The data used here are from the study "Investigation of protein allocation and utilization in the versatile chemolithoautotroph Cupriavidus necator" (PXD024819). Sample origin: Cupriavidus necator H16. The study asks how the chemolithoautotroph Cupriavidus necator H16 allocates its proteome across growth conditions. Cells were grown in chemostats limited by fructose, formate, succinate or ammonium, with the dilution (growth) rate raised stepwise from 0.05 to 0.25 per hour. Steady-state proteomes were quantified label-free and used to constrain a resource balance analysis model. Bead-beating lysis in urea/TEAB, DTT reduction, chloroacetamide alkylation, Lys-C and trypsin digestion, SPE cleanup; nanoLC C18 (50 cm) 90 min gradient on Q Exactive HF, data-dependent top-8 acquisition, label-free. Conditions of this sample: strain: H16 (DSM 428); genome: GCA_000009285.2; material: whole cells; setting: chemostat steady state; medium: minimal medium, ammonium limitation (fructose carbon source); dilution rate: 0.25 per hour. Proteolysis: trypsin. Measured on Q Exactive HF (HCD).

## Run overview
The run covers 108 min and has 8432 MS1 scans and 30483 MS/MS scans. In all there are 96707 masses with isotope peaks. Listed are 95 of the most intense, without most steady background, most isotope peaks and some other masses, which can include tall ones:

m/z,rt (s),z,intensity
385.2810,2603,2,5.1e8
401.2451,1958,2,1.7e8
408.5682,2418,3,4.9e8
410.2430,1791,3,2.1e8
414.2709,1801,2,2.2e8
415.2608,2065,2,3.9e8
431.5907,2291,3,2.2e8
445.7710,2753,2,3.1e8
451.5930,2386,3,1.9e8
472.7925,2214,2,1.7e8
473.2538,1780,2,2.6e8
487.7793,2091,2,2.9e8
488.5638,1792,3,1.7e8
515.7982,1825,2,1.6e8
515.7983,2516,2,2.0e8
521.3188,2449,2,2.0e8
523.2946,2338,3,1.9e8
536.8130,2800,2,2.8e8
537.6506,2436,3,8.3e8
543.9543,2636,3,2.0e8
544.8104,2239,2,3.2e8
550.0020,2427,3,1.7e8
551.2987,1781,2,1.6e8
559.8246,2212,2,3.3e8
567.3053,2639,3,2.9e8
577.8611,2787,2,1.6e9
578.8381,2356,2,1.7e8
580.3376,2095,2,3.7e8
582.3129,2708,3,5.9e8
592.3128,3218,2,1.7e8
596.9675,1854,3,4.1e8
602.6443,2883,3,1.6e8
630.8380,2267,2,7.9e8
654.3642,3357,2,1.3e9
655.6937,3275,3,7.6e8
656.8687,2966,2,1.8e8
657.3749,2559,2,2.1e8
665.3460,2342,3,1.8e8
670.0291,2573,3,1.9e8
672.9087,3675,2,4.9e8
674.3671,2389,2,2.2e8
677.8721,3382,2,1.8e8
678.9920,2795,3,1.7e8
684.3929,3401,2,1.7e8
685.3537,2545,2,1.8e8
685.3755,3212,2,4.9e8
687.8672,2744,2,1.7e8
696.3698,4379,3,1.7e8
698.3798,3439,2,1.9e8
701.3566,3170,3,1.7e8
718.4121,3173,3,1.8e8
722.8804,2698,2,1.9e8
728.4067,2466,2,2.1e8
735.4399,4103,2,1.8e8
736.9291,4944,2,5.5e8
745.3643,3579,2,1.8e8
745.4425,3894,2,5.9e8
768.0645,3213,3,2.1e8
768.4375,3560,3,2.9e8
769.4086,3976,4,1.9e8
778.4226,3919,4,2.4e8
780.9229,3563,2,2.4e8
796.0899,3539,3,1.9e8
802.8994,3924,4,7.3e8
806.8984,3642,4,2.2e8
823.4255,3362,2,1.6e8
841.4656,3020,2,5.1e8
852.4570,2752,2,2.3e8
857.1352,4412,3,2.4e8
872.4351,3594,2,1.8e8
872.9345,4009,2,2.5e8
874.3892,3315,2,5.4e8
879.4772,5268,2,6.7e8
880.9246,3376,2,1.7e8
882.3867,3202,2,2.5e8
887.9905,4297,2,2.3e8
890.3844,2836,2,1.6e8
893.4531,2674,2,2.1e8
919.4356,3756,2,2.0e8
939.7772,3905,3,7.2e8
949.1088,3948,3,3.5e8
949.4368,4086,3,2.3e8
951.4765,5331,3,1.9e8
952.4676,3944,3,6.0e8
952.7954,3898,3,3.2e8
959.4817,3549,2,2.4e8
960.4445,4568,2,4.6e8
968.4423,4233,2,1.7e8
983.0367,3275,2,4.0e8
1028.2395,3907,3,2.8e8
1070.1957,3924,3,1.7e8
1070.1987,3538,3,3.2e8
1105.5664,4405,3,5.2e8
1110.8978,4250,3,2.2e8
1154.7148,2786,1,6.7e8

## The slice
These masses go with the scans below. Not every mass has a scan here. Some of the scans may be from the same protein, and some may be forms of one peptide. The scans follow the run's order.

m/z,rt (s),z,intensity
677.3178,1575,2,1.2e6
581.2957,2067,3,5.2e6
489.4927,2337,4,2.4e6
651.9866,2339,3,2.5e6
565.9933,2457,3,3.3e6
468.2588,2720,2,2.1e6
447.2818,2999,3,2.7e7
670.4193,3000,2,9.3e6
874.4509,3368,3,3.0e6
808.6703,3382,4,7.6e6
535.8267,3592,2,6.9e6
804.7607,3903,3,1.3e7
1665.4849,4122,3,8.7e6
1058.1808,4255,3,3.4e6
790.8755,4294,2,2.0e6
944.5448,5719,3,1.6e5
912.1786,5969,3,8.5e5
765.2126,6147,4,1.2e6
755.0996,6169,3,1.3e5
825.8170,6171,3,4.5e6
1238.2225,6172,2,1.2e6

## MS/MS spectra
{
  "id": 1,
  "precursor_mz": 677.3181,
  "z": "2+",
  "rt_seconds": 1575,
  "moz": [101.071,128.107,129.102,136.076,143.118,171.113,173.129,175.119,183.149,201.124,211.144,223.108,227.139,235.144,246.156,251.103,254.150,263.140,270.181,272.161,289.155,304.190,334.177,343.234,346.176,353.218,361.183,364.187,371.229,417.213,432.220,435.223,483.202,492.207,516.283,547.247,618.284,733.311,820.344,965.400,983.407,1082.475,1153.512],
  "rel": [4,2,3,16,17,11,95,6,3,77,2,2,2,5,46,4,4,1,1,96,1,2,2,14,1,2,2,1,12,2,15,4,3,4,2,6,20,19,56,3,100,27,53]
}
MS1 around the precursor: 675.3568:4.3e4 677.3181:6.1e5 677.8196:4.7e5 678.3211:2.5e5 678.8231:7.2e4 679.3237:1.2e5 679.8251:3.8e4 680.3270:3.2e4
Assignments: 175.12 -> y1 +R, 246.16 -> y2 +A, 361.18 -> y3 +D, 432.22 -> y4 +A, 547.25 -> y5 +D, 618.28 -> y6 +A, 733.31 -> y7 +D, 820.34 -> y8 +S, 983.41 -> y9 +Y, 492.21 -> y9++, 1082.48 -> y10 +V, 1153.51 -> y11 +A, 201.12 -> b2 +TV, 272.16 -> b3 +A, 371.23 -> b4 +V, 965.40 -> y9-H2O, 483.20 -> y9-H2O++, 254.15 -> b3-H2O, 353.22 -> b4-H2O, 516.28 -> b5-H2O, 173.13 -> a2, 343.23 -> a4, 143.12 -> int VA-CO, 171.11 -> int VA, 223.11 -> int YS-CO, 235.14 -> int VY-CO, 251.10 -> int YS, 263.14 -> int VY, 270.18 -> int VAV, 334.18 -> int AVY, 136.08 -> Imm-Y
Candidate: TVAVYSDADADAR (almost certain, 99%)

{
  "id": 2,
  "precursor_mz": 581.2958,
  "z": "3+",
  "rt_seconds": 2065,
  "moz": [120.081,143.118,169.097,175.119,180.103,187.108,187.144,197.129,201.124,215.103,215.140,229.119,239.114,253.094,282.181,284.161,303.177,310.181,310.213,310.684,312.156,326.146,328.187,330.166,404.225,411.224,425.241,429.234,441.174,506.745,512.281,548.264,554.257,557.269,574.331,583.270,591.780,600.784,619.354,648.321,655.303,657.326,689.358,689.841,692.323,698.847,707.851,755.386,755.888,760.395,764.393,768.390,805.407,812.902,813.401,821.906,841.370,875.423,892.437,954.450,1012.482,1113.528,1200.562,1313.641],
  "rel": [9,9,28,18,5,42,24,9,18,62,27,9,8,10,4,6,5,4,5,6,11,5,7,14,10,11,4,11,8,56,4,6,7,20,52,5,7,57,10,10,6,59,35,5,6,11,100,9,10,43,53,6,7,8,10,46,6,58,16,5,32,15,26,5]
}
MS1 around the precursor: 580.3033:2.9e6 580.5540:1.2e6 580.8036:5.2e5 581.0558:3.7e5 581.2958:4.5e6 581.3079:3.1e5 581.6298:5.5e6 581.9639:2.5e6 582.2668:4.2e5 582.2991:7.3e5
Assignments: 175.12 -> y1 +R, 303.18 -> y2 +Q, 404.23 -> y3 +T, 574.33 -> y5 +GL, 689.36 -> y6 +N[Deamidated], 760.40 -> y7 +A, 875.42 -> y8 +D, 1012.48 -> y9 +H, 506.75 -> y9++, 1113.53 -> y10 +T, 557.27 -> y10++, 1200.56 -> y11 +S, 600.78 -> y11++, 1313.64 -> y12 +L, 657.33 -> y12++, 707.85 -> y13++ +T, 764.39 -> y14++ +I, 821.91 -> y15++ +D, 215.10 -> b2 +VD, 328.19 -> b3 +I, 429.23 -> b4 +T, 548.26 -> y10-H2O++, 591.78 -> y11-H2O++, 648.32 -> y12-H2O++, 698.85 -> y13-H2O++, 755.39 -> y14-H2O++, 812.90 -> y15-H2O++, 411.22 -> b4-H2O, 187.11 -> a2, 187.14 -> int IT-CO, 197.13 -> int IT-H2O, 201.12 -> int LS, 215.14 -> int IT, 229.12 -> int DI, 239.11 -> int TH, 253.09 -> int HD, 312.16 -> int DIT-H2O, 326.15 -> int STH, 330.17 -> int DIT, 441.17 -> int STHD, 755.89 -> y14-H2O++ isotope, 813.40 -> y15-H2O++ isotope
Candidate: VDITLSTHDAN[Deamidated]GLTQR (almost certain, 99%)

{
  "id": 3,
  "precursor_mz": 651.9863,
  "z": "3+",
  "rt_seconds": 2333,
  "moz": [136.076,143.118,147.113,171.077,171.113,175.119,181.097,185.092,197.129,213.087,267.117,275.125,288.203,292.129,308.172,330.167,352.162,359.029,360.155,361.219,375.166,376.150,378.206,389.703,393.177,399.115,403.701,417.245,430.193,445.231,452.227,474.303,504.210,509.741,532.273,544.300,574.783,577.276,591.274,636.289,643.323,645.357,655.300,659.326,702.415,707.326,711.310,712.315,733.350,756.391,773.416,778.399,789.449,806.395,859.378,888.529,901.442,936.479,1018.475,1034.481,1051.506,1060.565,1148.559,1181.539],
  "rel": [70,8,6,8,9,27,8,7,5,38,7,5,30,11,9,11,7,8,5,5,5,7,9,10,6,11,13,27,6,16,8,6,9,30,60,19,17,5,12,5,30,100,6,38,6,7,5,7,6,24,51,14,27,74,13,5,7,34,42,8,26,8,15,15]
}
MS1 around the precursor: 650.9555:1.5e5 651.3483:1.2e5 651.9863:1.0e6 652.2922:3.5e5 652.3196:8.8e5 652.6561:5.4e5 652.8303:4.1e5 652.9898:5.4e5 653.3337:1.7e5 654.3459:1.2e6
Assignments: 175.12 -> y1 +R, 288.20 -> y2 +L, 417.25 -> y3 +E, 532.27 -> y4 +D, 645.36 -> y5 +L, 773.42 -> y6 +Q, 936.48 -> y7 +Y, 1051.51 -> y8 +D, 1148.56 -> y9 +P, 574.78 -> y9++, 171.11 -> b2 +VA, 308.17 -> b3 +H, 445.23 -> b4 +H, 544.30 -> b5 +V, 659.33 -> b6 +D, 330.17 -> b6++, 806.40 -> b7 +F, 403.70 -> b7++, 452.23 -> b8++ +P, 1018.48 -> b9 +D, 509.74 -> b9++, 1181.54 -> b10 +Y, 591.27 -> b10++, 655.30 -> b11++ +Q, 756.39 -> y6-NH3, 378.21 -> y6-H2O++, 1034.48 -> y8-NH3, 143.12 -> a2, 778.40 -> a7, 185.09 -> int PD-CO, 213.09 -> int PD, 275.13 -> int HH, 292.13 -> int YQ, 352.16 -> int HVD, 360.16 -> int DFP, 376.15 -> int PDY, 504.21 -> int PDYQ, 136.08 -> Imm-Y
Candidate: VAHHVDFPDYQLDELR (almost certain, 99%)
Apparently also in the isolation window: QDGDVSEVLSVR/2 at m/z 652.33, with 361.22 -> y3, 474.30 -> y4, 702.42 -> y6, 789.45 -> y7, 1060.57 -> y10

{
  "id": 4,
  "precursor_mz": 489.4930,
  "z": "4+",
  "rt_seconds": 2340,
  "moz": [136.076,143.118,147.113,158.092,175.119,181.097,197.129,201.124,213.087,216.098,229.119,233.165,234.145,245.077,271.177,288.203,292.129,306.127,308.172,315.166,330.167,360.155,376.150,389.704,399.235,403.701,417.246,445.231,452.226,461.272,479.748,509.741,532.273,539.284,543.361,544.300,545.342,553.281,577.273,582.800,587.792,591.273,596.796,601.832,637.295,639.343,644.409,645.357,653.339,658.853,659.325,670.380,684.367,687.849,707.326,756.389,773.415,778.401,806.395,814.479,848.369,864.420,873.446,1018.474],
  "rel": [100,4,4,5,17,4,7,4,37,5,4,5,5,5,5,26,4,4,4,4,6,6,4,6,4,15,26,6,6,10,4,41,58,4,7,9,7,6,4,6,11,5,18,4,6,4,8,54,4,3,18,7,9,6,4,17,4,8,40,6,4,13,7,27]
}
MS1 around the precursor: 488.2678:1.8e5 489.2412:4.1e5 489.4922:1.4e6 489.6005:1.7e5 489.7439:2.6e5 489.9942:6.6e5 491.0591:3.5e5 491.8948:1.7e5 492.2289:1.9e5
Assignments: 175.12 -> y1 +R, 288.20 -> y2 +L, 417.25 -> y3 +E, 532.27 -> y4 +D, 645.36 -> y5 +L, 773.42 -> y6 +Q, 308.17 -> b3 +VAH, 445.23 -> b4 +H, 544.30 -> b5 +V, 659.33 -> b6 +D, 330.17 -> b6++, 806.40 -> b7 +F, 403.70 -> b7++, 452.23 -> b8++ +P, 1018.47 -> b9 +D, 509.74 -> b9++, 591.27 -> b10++ +Y, 158.09 -> y1-NH3, 271.18 -> y2-NH3, 399.24 -> y3-H2O, 756.39 -> y6-NH3, 143.12 -> a2, 778.40 -> a7, 201.12 -> int LD-CO, 213.09 -> int PD, 229.12 -> int LD, 245.08 -> int DE, 292.13 -> int YQ, 360.16 -> int DFP, 376.15 -> int PDY, 136.08 -> Imm-Y
Candidate: VAHHVDFPDYQLDELR picked at isotope +1 (almost certain, 99%)

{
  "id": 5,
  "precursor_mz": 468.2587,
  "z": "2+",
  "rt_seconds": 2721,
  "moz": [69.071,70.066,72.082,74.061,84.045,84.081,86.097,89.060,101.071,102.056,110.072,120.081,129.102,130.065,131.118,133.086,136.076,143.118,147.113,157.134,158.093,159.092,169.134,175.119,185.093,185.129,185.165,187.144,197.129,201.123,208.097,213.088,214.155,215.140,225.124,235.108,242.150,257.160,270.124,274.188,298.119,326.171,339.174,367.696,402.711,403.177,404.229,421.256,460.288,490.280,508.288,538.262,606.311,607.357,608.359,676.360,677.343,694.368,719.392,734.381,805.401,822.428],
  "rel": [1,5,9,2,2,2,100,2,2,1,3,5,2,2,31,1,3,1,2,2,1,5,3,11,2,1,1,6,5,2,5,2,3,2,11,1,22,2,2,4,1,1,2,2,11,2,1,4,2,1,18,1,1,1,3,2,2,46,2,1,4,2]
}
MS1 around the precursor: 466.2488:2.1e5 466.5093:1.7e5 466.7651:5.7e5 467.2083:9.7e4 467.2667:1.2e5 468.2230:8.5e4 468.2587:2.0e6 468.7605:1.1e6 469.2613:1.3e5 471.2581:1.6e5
Assignments: 175.12 -> y1 +R, 538.26 -> y4 +DFT, 694.37 -> y5 +R, 822.43 -> y6 +Q, 242.15 -> b2 +LQ, 158.09 -> y1-NH3, 676.36 -> y5-H2O, 677.34 -> y5-NH3, 339.17 -> y5-NH3++, 805.40 -> y6-NH3, 402.71 -> y6-H2O++, 225.12 -> b2-NH3, 214.16 -> a2, 74.06 -> Imm-T, 84.05 -> Imm-Q-NH3, 86.10 -> Imm-L/I, 101.07 -> Imm-Q, 120.08 -> Imm-F
Candidate: LQRDFTR (less likely, 35%)

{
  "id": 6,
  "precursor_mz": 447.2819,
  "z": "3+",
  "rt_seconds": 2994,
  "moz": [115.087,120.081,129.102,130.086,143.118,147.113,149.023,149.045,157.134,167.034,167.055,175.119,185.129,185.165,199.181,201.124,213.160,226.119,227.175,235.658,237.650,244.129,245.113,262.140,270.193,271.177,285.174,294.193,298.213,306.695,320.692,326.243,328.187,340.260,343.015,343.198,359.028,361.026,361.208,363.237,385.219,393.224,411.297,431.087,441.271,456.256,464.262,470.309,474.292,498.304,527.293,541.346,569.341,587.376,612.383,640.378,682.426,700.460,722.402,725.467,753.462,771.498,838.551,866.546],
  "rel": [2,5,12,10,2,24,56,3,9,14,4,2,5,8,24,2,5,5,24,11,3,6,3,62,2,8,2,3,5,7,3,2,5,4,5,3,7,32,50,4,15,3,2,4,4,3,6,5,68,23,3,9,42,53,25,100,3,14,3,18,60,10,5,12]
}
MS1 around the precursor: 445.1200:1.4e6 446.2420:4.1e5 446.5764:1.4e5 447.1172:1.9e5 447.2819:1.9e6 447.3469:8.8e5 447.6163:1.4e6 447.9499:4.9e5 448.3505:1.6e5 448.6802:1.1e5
Assignments: 147.11 -> y1 +K, 262.14 -> y2 +D, 361.21 -> y3 +V, 474.29 -> y4 +L, 237.65 -> y4++, 587.38 -> y5 +L, 294.19 -> y5++, 700.46 -> y6 +L, 771.50 -> y7 +A, 270.19 -> b2 +IR, 385.22 -> b3 +D, 498.30 -> b4 +I, 569.34 -> b5 +A, 285.17 -> b5++, 640.38 -> b6 +A, 320.69 -> b6++, 753.46 -> b7 +L, 866.55 -> b8 +L, 129.10 -> y1-H2O, 130.09 -> y1-NH3, 244.13 -> y2-H2O, 245.11 -> y2-NH3, 343.20 -> y3-H2O, 470.31 -> a4, 541.35 -> a5, 612.38 -> a6, 725.47 -> a7, 838.55 -> a8, 157.13 -> int IA-CO, 185.13 -> int IA, 185.17 -> int LV-CO, 199.18 -> int LL-CO, 213.16 -> int LV, 227.18 -> int LL, 298.21 -> int ALL, 326.24 -> int LLV, 328.19 -> int LVD, 340.26 -> int LLL, 411.30 -> int ALLL, 441.27 -> int LLVD, 456.26 -> int RDIA
Candidate: IRDIAALLLVDK (almost certain, 99%)

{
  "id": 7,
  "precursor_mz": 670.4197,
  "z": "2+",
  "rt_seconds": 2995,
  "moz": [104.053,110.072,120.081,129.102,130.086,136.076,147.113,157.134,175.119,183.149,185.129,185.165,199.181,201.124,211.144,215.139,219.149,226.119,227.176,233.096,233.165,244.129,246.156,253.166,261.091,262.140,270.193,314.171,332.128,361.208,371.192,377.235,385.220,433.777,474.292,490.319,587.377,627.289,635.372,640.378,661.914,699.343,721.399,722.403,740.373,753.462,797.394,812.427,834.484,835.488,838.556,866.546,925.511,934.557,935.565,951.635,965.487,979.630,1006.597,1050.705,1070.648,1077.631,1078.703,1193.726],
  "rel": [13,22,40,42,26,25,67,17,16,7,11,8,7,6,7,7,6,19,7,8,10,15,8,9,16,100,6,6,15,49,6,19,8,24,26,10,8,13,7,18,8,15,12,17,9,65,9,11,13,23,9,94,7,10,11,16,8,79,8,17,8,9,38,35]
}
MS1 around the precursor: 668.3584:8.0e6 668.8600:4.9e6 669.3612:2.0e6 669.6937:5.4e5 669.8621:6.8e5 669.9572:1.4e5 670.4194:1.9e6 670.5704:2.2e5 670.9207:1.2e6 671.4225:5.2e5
Same neutral mass as scan 6, at another charge and at about the same time. The peaks in common include scan 6's b6, b7, b8, y1, y2, y3, y4 and y5.
Assignments: 147.11 -> y1 +K, 262.14 -> y2 +D, 361.21 -> y3 +V, 474.29 -> y4 +L, 587.38 -> y5 +L, 1070.65 -> y10, 270.19 -> b2 +IR, 385.22 -> b3 +D, 640.38 -> b6 +IAA, 753.46 -> b7 +L, 377.24 -> b7++, 866.55 -> b8 +L, 433.78 -> b8++, 979.63 -> b9 +L, 490.32 -> b9++, 1078.70 -> b10 +V, 1193.73 -> b11 +D, 129.10 -> y1-H2O, 130.09 -> y1-NH3, 244.13 -> y2-H2O, 253.17 -> b2-NH3, 838.56 -> a8, 951.64 -> a9, 1050.71 -> a10, 157.13 -> int IA-CO, 185.13 -> int IA, 199.18 -> int LL-CO, 227.18 -> int LL, 371.19 -> int DIAA
Candidate: IRDIAALLLVDK (almost certain, 99%)

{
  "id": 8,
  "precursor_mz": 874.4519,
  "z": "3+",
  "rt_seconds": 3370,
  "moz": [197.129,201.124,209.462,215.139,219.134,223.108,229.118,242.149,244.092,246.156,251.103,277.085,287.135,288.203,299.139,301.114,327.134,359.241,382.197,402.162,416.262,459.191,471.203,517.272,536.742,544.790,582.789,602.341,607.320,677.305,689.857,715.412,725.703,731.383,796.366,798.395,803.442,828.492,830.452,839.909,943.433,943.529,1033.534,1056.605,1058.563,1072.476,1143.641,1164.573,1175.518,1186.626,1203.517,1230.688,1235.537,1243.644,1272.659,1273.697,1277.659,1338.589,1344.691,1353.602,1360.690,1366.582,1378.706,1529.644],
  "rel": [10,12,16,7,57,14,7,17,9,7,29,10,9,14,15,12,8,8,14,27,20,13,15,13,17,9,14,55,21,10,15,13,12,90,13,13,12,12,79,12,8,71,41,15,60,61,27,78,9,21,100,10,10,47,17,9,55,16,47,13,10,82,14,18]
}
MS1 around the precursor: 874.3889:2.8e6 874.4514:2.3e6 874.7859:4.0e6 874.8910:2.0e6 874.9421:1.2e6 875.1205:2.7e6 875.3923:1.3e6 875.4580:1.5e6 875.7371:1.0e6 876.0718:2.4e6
Assignments: 288.20 -> y2 +LR, 416.26 -> y3 +Q, 602.34 -> y4 +W, 731.38 -> y5 +E, 830.45 -> y6 +V, 943.53 -> y7 +L, 1058.56 -> y8 +D, 1186.63 -> y9 +Q, 1243.64 -> y10 +G, 1344.69 -> y11 +T, 242.15 -> b2 +LQ, 607.32 -> b5 +VEH, 803.44 -> b7 +PV, 1033.53 -> b9 +TE, 517.27 -> b9++, 1164.57 -> b10 +M, 582.79 -> b10++, 1277.66 -> b11 +I, 1378.71 -> b12 +T, 689.86 -> b12++, 839.91 -> b15++ +GQD, 1360.69 -> b12-H2O, 197.13 -> int PV, 201.12 -> int VT, 215.14 -> int IT, 229.12 -> int VE, 244.09 -> int QD, 287.14 -> int TGQ, 301.11 -> int GQD, 402.16 -> int TGQD
Candidate: LQVEHPVTEMITGQDLVEWQLR (almost certain, 99%)
Apparently also in the isolation window: MTTHPVEFEMYYSL/2 at m/z 874.39, with 219.13 -> y2, 382.20 -> y3, 471.20 -> b4, 796.37 -> b7, 943.43 -> b8, 1072.48 -> b9, 1203.52 -> b10, 1366.58 -> b11, 1529.64 -> b12

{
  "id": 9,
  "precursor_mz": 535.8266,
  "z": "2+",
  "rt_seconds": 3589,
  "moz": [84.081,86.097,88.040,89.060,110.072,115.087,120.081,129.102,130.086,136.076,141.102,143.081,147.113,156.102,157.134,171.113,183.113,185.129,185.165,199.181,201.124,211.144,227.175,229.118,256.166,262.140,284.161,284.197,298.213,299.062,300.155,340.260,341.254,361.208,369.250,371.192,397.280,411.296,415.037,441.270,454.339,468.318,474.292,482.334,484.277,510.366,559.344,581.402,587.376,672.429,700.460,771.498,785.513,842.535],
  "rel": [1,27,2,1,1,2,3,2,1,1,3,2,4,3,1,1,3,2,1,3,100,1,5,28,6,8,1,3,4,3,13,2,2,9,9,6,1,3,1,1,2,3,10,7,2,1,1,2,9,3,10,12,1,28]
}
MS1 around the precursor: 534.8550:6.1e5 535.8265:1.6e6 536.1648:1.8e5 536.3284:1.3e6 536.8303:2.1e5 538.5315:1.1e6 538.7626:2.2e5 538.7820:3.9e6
Compared with scan 6, this peptide measures about 269.19 Da lighter. The peaks in common include that scan's y1, y2, y3, y4, y5, y6 and y7. Shifted by that mass: that scan's b4 to 229.12 (b2 here), b5 to 300.16 (b3 here), b6 to 371.19 (b4 here), b7 to 484.28 (b5 here).
Assignments: 147.11 -> y1 +K, 262.14 -> y2 +D, 361.21 -> y3 +V, 474.29 -> y4 +L, 587.38 -> y5 +L, 700.46 -> y6 +L, 771.50 -> y7 +A, 842.54 -> y8 +A, 229.12 -> b2 +DI, 300.16 -> b3 +A, 371.19 -> b4 +A, 484.28 -> b5 +L, 129.10 -> y1-H2O, 130.09 -> y1-NH3, 88.04 -> a1, 201.12 -> a2, 115.09 -> int AA-CO, 143.08 -> int AA, 157.13 -> int IA-CO, 185.13 -> int IA, 199.18 -> int LL-CO, 227.18 -> int LL, 256.17 -> int IAA, 298.21 -> int ALL, 340.26 -> int LLL, 369.25 -> int IAAL, 411.30 -> int ALLL, 441.27 -> int LLVD, 84.08 -> Imm-K-NH3, 86.10 -> Imm-L/I
Candidate: DIAALLLVDK (almost certain, 99%)

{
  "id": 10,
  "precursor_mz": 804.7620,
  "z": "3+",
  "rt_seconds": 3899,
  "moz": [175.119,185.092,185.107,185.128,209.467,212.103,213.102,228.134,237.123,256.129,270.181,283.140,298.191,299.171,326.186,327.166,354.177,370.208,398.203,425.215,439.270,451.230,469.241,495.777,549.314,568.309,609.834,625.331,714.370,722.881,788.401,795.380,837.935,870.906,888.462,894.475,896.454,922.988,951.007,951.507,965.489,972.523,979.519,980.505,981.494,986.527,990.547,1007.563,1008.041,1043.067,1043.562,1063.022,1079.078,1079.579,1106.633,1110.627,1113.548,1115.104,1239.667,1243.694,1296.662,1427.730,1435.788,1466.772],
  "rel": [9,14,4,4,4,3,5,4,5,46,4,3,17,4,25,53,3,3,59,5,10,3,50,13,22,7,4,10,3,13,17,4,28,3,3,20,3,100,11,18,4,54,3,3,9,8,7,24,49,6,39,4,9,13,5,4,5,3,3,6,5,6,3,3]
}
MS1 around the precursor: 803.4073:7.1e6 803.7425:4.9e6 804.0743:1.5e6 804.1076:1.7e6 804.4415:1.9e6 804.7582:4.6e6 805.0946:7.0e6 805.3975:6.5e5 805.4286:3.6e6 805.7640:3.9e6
Assignments: no ion series assigned
Candidate: unassigned

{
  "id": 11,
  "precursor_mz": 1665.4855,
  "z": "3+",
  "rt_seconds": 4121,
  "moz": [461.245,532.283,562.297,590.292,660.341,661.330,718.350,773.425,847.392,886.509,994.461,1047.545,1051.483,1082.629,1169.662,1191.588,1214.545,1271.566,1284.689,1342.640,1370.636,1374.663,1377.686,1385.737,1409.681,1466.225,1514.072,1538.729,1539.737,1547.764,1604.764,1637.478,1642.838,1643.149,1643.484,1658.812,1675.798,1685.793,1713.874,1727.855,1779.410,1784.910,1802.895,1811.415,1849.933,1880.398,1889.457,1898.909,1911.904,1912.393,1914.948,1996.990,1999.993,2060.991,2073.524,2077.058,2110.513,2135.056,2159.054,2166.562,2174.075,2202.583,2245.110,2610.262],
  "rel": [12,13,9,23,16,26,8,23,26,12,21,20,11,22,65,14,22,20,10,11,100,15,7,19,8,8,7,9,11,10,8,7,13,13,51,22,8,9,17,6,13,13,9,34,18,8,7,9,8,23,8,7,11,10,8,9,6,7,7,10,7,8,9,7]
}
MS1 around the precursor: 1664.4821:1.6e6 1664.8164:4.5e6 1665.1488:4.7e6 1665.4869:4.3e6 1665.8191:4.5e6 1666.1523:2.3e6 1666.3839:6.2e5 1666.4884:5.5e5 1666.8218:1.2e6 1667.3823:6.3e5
Assignments: no ion series assigned
Candidate: no peptide assigned

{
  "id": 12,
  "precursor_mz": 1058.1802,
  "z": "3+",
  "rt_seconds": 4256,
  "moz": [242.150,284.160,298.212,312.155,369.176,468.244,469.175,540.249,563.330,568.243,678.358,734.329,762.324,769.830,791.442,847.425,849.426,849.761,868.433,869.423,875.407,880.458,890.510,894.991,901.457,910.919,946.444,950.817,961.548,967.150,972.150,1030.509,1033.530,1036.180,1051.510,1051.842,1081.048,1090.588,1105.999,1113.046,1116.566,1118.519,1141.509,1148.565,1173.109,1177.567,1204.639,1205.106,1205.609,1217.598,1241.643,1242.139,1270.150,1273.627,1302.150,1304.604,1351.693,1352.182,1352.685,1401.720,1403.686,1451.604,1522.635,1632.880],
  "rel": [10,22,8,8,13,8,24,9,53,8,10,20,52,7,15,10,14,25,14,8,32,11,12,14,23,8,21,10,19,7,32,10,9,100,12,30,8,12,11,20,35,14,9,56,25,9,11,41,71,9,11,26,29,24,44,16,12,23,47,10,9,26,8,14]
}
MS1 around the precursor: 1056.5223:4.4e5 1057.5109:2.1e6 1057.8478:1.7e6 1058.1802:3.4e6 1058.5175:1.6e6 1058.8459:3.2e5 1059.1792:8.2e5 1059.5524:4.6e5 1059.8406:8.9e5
Assignments: no ion series assigned
Candidate: not identified

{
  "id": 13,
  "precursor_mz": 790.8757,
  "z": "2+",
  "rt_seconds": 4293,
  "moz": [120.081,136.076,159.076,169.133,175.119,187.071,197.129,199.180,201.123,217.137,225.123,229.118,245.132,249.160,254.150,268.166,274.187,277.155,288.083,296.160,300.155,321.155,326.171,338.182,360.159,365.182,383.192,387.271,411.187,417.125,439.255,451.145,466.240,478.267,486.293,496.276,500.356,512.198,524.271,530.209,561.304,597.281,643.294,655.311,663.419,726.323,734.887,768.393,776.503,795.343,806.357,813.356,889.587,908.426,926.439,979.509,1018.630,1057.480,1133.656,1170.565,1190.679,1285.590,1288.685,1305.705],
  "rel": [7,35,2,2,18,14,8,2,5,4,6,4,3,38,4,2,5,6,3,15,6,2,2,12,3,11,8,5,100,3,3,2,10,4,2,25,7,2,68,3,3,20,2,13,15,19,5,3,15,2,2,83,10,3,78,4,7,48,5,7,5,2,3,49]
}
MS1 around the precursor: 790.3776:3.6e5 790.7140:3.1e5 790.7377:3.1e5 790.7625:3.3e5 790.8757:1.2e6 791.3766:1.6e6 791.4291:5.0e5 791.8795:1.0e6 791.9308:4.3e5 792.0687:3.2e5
Assignments: 175.12 -> y1 +R, 338.18 -> y2 +Y, 466.24 -> y3 +Q, 597.28 -> y4 +M, 726.32 -> y5 +E, 813.36 -> y6 +S, 926.44 -> y7 +L, 1057.48 -> y8 +M, 1170.57 -> y9 +L, 1285.59 -> y10 +D, 643.29 -> y10++, 225.12 -> b2 +[Gln->pyro-Glu]-QI, 296.16 -> b3 +A, 411.19 -> b4 +D, 524.27 -> b5 +L, 655.31 -> b6 +M, 768.39 -> b7 +L, 321.16 -> y2-NH3, 795.34 -> y6-H2O, 908.43 -> y7-H2O, 197.13 -> a2, 268.17 -> a3, 383.19 -> a4, 496.28 -> a5, 159.08 -> int AD-CO, 187.07 -> int AD, 201.12 -> int LS, 217.14 -> int LM-CO, 229.12 -> int DL, 245.13 -> int LM, 300.16 -> int IAD, 360.16 -> int DLM, 136.08 -> Imm-Y
Candidate: [Gln->pyro-Glu]-QIADLMLSEMQYR (almost certain, 99%)

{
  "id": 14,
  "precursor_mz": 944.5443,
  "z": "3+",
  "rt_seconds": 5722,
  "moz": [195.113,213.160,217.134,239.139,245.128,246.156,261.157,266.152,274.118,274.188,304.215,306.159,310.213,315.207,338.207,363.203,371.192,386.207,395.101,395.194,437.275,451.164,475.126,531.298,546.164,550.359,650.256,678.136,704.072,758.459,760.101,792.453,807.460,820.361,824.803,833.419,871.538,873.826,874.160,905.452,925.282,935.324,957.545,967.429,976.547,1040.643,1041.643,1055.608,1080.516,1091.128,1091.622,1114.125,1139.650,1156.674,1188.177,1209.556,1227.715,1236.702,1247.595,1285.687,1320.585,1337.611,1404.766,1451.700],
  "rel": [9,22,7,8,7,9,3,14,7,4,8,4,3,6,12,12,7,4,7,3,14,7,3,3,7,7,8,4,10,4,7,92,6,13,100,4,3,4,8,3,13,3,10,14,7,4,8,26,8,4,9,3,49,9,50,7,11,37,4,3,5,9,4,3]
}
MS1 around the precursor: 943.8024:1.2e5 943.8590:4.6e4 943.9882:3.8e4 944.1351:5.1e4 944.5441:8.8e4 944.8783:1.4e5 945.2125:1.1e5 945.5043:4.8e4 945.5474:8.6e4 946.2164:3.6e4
Assignments: 246.16 -> y2 +AR, 531.30 -> y4 +RE, 266.15 -> y4++, 957.55 -> y18++, 1055.61 -> y20++ +PV, 1091.13 -> y21++ +A, 1139.65 -> y22++ +P, 1188.18 -> y23++ +P, 1236.70 -> y24++ +P, 824.80 -> y24+++, 873.83 -> y25+++ +F, 213.16 -> b2 +VL, 363.20 -> int PPPA, 874.16 -> y25+++ isotope, 1091.62 -> y21++ isotope
Candidate: VLFPPPAPVGLEVIALAVAALFDREAR (highly likely, 90%)

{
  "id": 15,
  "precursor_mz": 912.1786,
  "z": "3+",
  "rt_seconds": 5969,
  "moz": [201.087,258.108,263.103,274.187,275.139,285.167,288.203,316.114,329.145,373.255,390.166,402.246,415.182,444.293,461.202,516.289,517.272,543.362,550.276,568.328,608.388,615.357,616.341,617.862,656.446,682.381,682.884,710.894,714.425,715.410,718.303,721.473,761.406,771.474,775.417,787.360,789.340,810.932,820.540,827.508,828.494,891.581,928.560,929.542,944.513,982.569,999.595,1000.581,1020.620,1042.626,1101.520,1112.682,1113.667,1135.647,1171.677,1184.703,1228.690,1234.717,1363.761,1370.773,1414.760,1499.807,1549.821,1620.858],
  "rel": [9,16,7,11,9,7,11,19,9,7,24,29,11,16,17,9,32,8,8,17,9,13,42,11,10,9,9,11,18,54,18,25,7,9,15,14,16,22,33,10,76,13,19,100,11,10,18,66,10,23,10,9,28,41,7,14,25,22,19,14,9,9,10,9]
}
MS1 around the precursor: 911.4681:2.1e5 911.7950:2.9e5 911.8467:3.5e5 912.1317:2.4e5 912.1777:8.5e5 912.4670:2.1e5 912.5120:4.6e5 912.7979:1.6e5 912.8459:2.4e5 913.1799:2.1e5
Assignments: no ion series assigned
Candidate: none found

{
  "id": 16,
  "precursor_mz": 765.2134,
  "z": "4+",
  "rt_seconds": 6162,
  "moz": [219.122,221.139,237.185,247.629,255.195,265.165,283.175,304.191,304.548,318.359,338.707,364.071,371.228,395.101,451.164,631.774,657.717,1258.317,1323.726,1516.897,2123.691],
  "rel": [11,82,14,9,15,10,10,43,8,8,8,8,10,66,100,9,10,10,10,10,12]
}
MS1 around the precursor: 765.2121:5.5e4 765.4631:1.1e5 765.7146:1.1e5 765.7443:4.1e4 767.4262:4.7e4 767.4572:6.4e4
Assignments: no ion series assigned
Candidate: none found

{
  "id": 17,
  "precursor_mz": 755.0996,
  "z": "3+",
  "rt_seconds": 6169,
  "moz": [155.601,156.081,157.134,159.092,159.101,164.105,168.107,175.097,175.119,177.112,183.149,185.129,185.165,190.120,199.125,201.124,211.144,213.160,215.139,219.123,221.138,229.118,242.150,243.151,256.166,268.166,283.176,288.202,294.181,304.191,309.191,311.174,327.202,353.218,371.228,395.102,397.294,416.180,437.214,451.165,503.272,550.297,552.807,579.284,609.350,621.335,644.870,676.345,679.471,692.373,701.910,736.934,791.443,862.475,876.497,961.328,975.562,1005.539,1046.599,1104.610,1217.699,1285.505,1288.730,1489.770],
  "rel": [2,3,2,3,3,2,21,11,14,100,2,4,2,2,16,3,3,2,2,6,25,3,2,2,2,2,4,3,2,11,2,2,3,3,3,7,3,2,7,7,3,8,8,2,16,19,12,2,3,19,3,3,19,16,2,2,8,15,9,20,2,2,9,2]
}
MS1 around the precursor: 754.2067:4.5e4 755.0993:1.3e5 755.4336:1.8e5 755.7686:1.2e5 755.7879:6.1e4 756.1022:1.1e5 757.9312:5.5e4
Assignments: 175.12 -> y1 +R, 437.21 -> y3 +FD, 550.30 -> y4 +L, 621.34 -> y5 +A, 311.17 -> y5++, 692.37 -> y6 +A, 791.44 -> y7 +V, 862.48 -> y8 +A, 975.56 -> y9 +L, 1046.60 -> y10 +A, 876.50 -> b9, 1005.54 -> b10 +E, 1104.61 -> b11 +V, 1217.70 -> b12 +I, 1288.73 -> b13 +A, 242.15 -> int AVA, 256.17 -> int ALA, 268.17 -> int APV
Candidate: FPPPAPVGLEVIALAVAALFDR (almost certain, 99%)

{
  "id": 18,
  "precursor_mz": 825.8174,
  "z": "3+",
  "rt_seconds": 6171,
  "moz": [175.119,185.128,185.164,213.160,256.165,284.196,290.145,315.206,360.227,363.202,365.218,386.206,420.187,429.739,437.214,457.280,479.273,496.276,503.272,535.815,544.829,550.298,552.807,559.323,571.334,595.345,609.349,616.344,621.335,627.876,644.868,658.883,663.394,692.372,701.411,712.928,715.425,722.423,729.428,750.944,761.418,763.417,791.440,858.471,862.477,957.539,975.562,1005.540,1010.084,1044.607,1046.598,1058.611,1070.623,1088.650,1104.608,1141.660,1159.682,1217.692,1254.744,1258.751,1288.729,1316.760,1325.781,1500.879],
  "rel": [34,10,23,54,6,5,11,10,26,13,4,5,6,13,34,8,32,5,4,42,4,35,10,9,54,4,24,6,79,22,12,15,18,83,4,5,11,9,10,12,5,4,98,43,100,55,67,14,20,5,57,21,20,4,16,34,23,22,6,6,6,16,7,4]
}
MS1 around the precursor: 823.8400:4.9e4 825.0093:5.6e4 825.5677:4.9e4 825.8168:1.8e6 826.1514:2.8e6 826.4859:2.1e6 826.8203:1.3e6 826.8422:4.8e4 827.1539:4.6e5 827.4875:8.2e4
Against scan 17, this peptide measures about 212.15 Da heavier. Shared peaks include scan 17's y1, y3, y4, y5, y6, y7, y8 and y10. Shifted by that mass: scan 17's b9 to 1088.65 (b11 here), b10 to 1217.69 (b12 here), b11 to 1316.76 (b13 here), b13 to 1500.88 (b15 here).
Assignments: 175.12 -> y1 +R, 290.15 -> y2 +D, 437.21 -> y3 +F, 550.30 -> y4 +L, 621.34 -> y5 +A, 692.37 -> y6 +A, 791.44 -> y7 +V, 862.48 -> y8 +A, 1046.60 -> y10 +AL, 1159.68 -> y11 +I, 1258.75 -> y12 +V, 750.94 -> y14++ +LE, 1010.08 -> y20++, 1058.61 -> y21++ +P, 213.16 -> b2 +VL, 360.23 -> b3 +F, 457.28 -> b4 +P, 722.42 -> b7 +PPA, 975.56 -> b10 +PVG, 1088.65 -> b11 +L, 1217.69 -> b12 +E, 1316.76 -> b13 +V, 1500.88 -> b15 +IA, 420.19 -> y3-NH3, 571.33 -> y11-H2O++, 185.16 -> a2, 185.13 -> int IA, 256.17 -> int ALA, 284.20 -> int VIA, 363.20 -> int PPPA, 365.22 -> int PAPV, 496.28 -> int PVGLE, 559.32 -> int PPPAPV, 595.35 -> int PVGLEV
Candidate: VLFPPPAPVGLEVIALAVAALFDR (almost certain, 99%)

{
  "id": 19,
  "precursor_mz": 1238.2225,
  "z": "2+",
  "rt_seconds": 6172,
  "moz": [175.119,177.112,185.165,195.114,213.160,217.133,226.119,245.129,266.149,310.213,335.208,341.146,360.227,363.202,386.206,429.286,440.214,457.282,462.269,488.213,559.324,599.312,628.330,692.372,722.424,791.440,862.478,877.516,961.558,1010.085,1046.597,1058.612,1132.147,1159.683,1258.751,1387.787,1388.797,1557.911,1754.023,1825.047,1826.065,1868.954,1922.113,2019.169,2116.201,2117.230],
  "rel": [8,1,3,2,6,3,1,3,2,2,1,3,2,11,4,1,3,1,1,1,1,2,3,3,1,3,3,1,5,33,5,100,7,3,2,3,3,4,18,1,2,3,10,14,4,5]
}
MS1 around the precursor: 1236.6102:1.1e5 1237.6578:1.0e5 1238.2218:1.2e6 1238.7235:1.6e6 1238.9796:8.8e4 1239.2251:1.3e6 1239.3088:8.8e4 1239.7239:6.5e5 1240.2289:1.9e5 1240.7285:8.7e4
Same neutral mass as scan 18, at another charge and at about the same time. Recurring here: that scan's y6, y7, y8, y10, y11, y12, y20++ and y21++.
Assignments: 175.12 -> y1 +R, 692.37 -> y6, 791.44 -> y7 +V, 862.48 -> y8 +A, 1046.60 -> y10 +AL, 1159.68 -> y11 +I, 1258.75 -> y12 +V, 1387.79 -> y13 +E, 1557.91 -> y15 +GL, 1754.02 -> y17 +PV, 877.52 -> y17++, 1825.05 -> y18 +A, 1922.11 -> y19 +P, 961.56 -> y19++, 2019.17 -> y20 +P, 1010.09 -> y20++, 2116.20 -> y21 +P, 1058.61 -> y21++, 1132.15 -> y22++ +F, 213.16 -> b2 +VL, 360.23 -> b3 +F, 457.28 -> b4 +P, 722.42 -> b7 +PPA, 185.17 -> a2, 429.29 -> a4, 195.11 -> int PP, 217.13 -> int FP-CO, 245.13 -> int FP, 266.15 -> int PPA, 363.20 -> int PPPA, 462.27 -> int PPAPV, 559.32 -> int PPPAPV, 1388.80 -> y13 isotope
Candidate: VLFPPPAPVGLEVIALAVAALFDR (almost certain, 99%)

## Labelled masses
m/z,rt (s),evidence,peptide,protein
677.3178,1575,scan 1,TVAVYSDADADAR,accC1
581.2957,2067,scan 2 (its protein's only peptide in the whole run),VDITLSTHDAN[Deamidated]GLTQR,Putative pterin-4-alpha-carbinolamine dehydratase (A0AAE6DHW3) (rests on one peptide)
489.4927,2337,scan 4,VAHHVDFPDYQLDELR picked at isotope +1,cbxXC (or a close relative)
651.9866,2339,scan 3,VAHHVDFPDYQLDELR,cbxXC (or a close relative)
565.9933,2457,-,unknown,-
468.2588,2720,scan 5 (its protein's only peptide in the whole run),LQRDFTR (only a guess),"Sensor protein (A0A367PIV4), if the peptide is right (rests on one peptide)"
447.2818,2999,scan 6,IRDIAALLLVDK,cbxXC (or a close relative)
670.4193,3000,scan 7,IRDIAALLLVDK,cbxXC (or a close relative)
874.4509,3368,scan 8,LQVEHPVTEMITGQDLVEWQLR,accC1
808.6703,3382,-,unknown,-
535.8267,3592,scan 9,DIAALLLVDK,cbxXC (or a close relative)
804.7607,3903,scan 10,unknown,-
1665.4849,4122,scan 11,unknown,-
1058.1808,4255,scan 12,unknown,-
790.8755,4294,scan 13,[Gln->pyro-Glu]-QIADLMLSEMQYR,cbxXC
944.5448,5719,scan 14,VLFPPPAPVGLEVIALAVAALFDREAR,accC1
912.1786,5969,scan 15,unknown,-
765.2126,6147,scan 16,unknown,-
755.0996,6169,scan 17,FPPPAPVGLEVIALAVAALFDR,accC1
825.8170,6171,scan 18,VLFPPPAPVGLEVIALAVAALFDR,accC1
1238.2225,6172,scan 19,VLFPPPAPVGLEVIALAVAALFDR,accC1

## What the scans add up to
- Scans 1, 8, 14, 17, 18 and 19: 5 peptides of Acetyl/propionyl/methylcrotonyl-CoA carboxylase subunit alpha (accC1, Q0KF85). These scans cover residues 28-40, 293-314 and 459-485 of its 675 residues.
- Scans 3, 4, 6, 7, 9 and 13: 4 peptides of Protein CbxX, chromosomal (cbxXC, P40118). These scans cover residues 54-65 and 206-234 of its 317 residues. 3 of the peptides could also come from a close relative.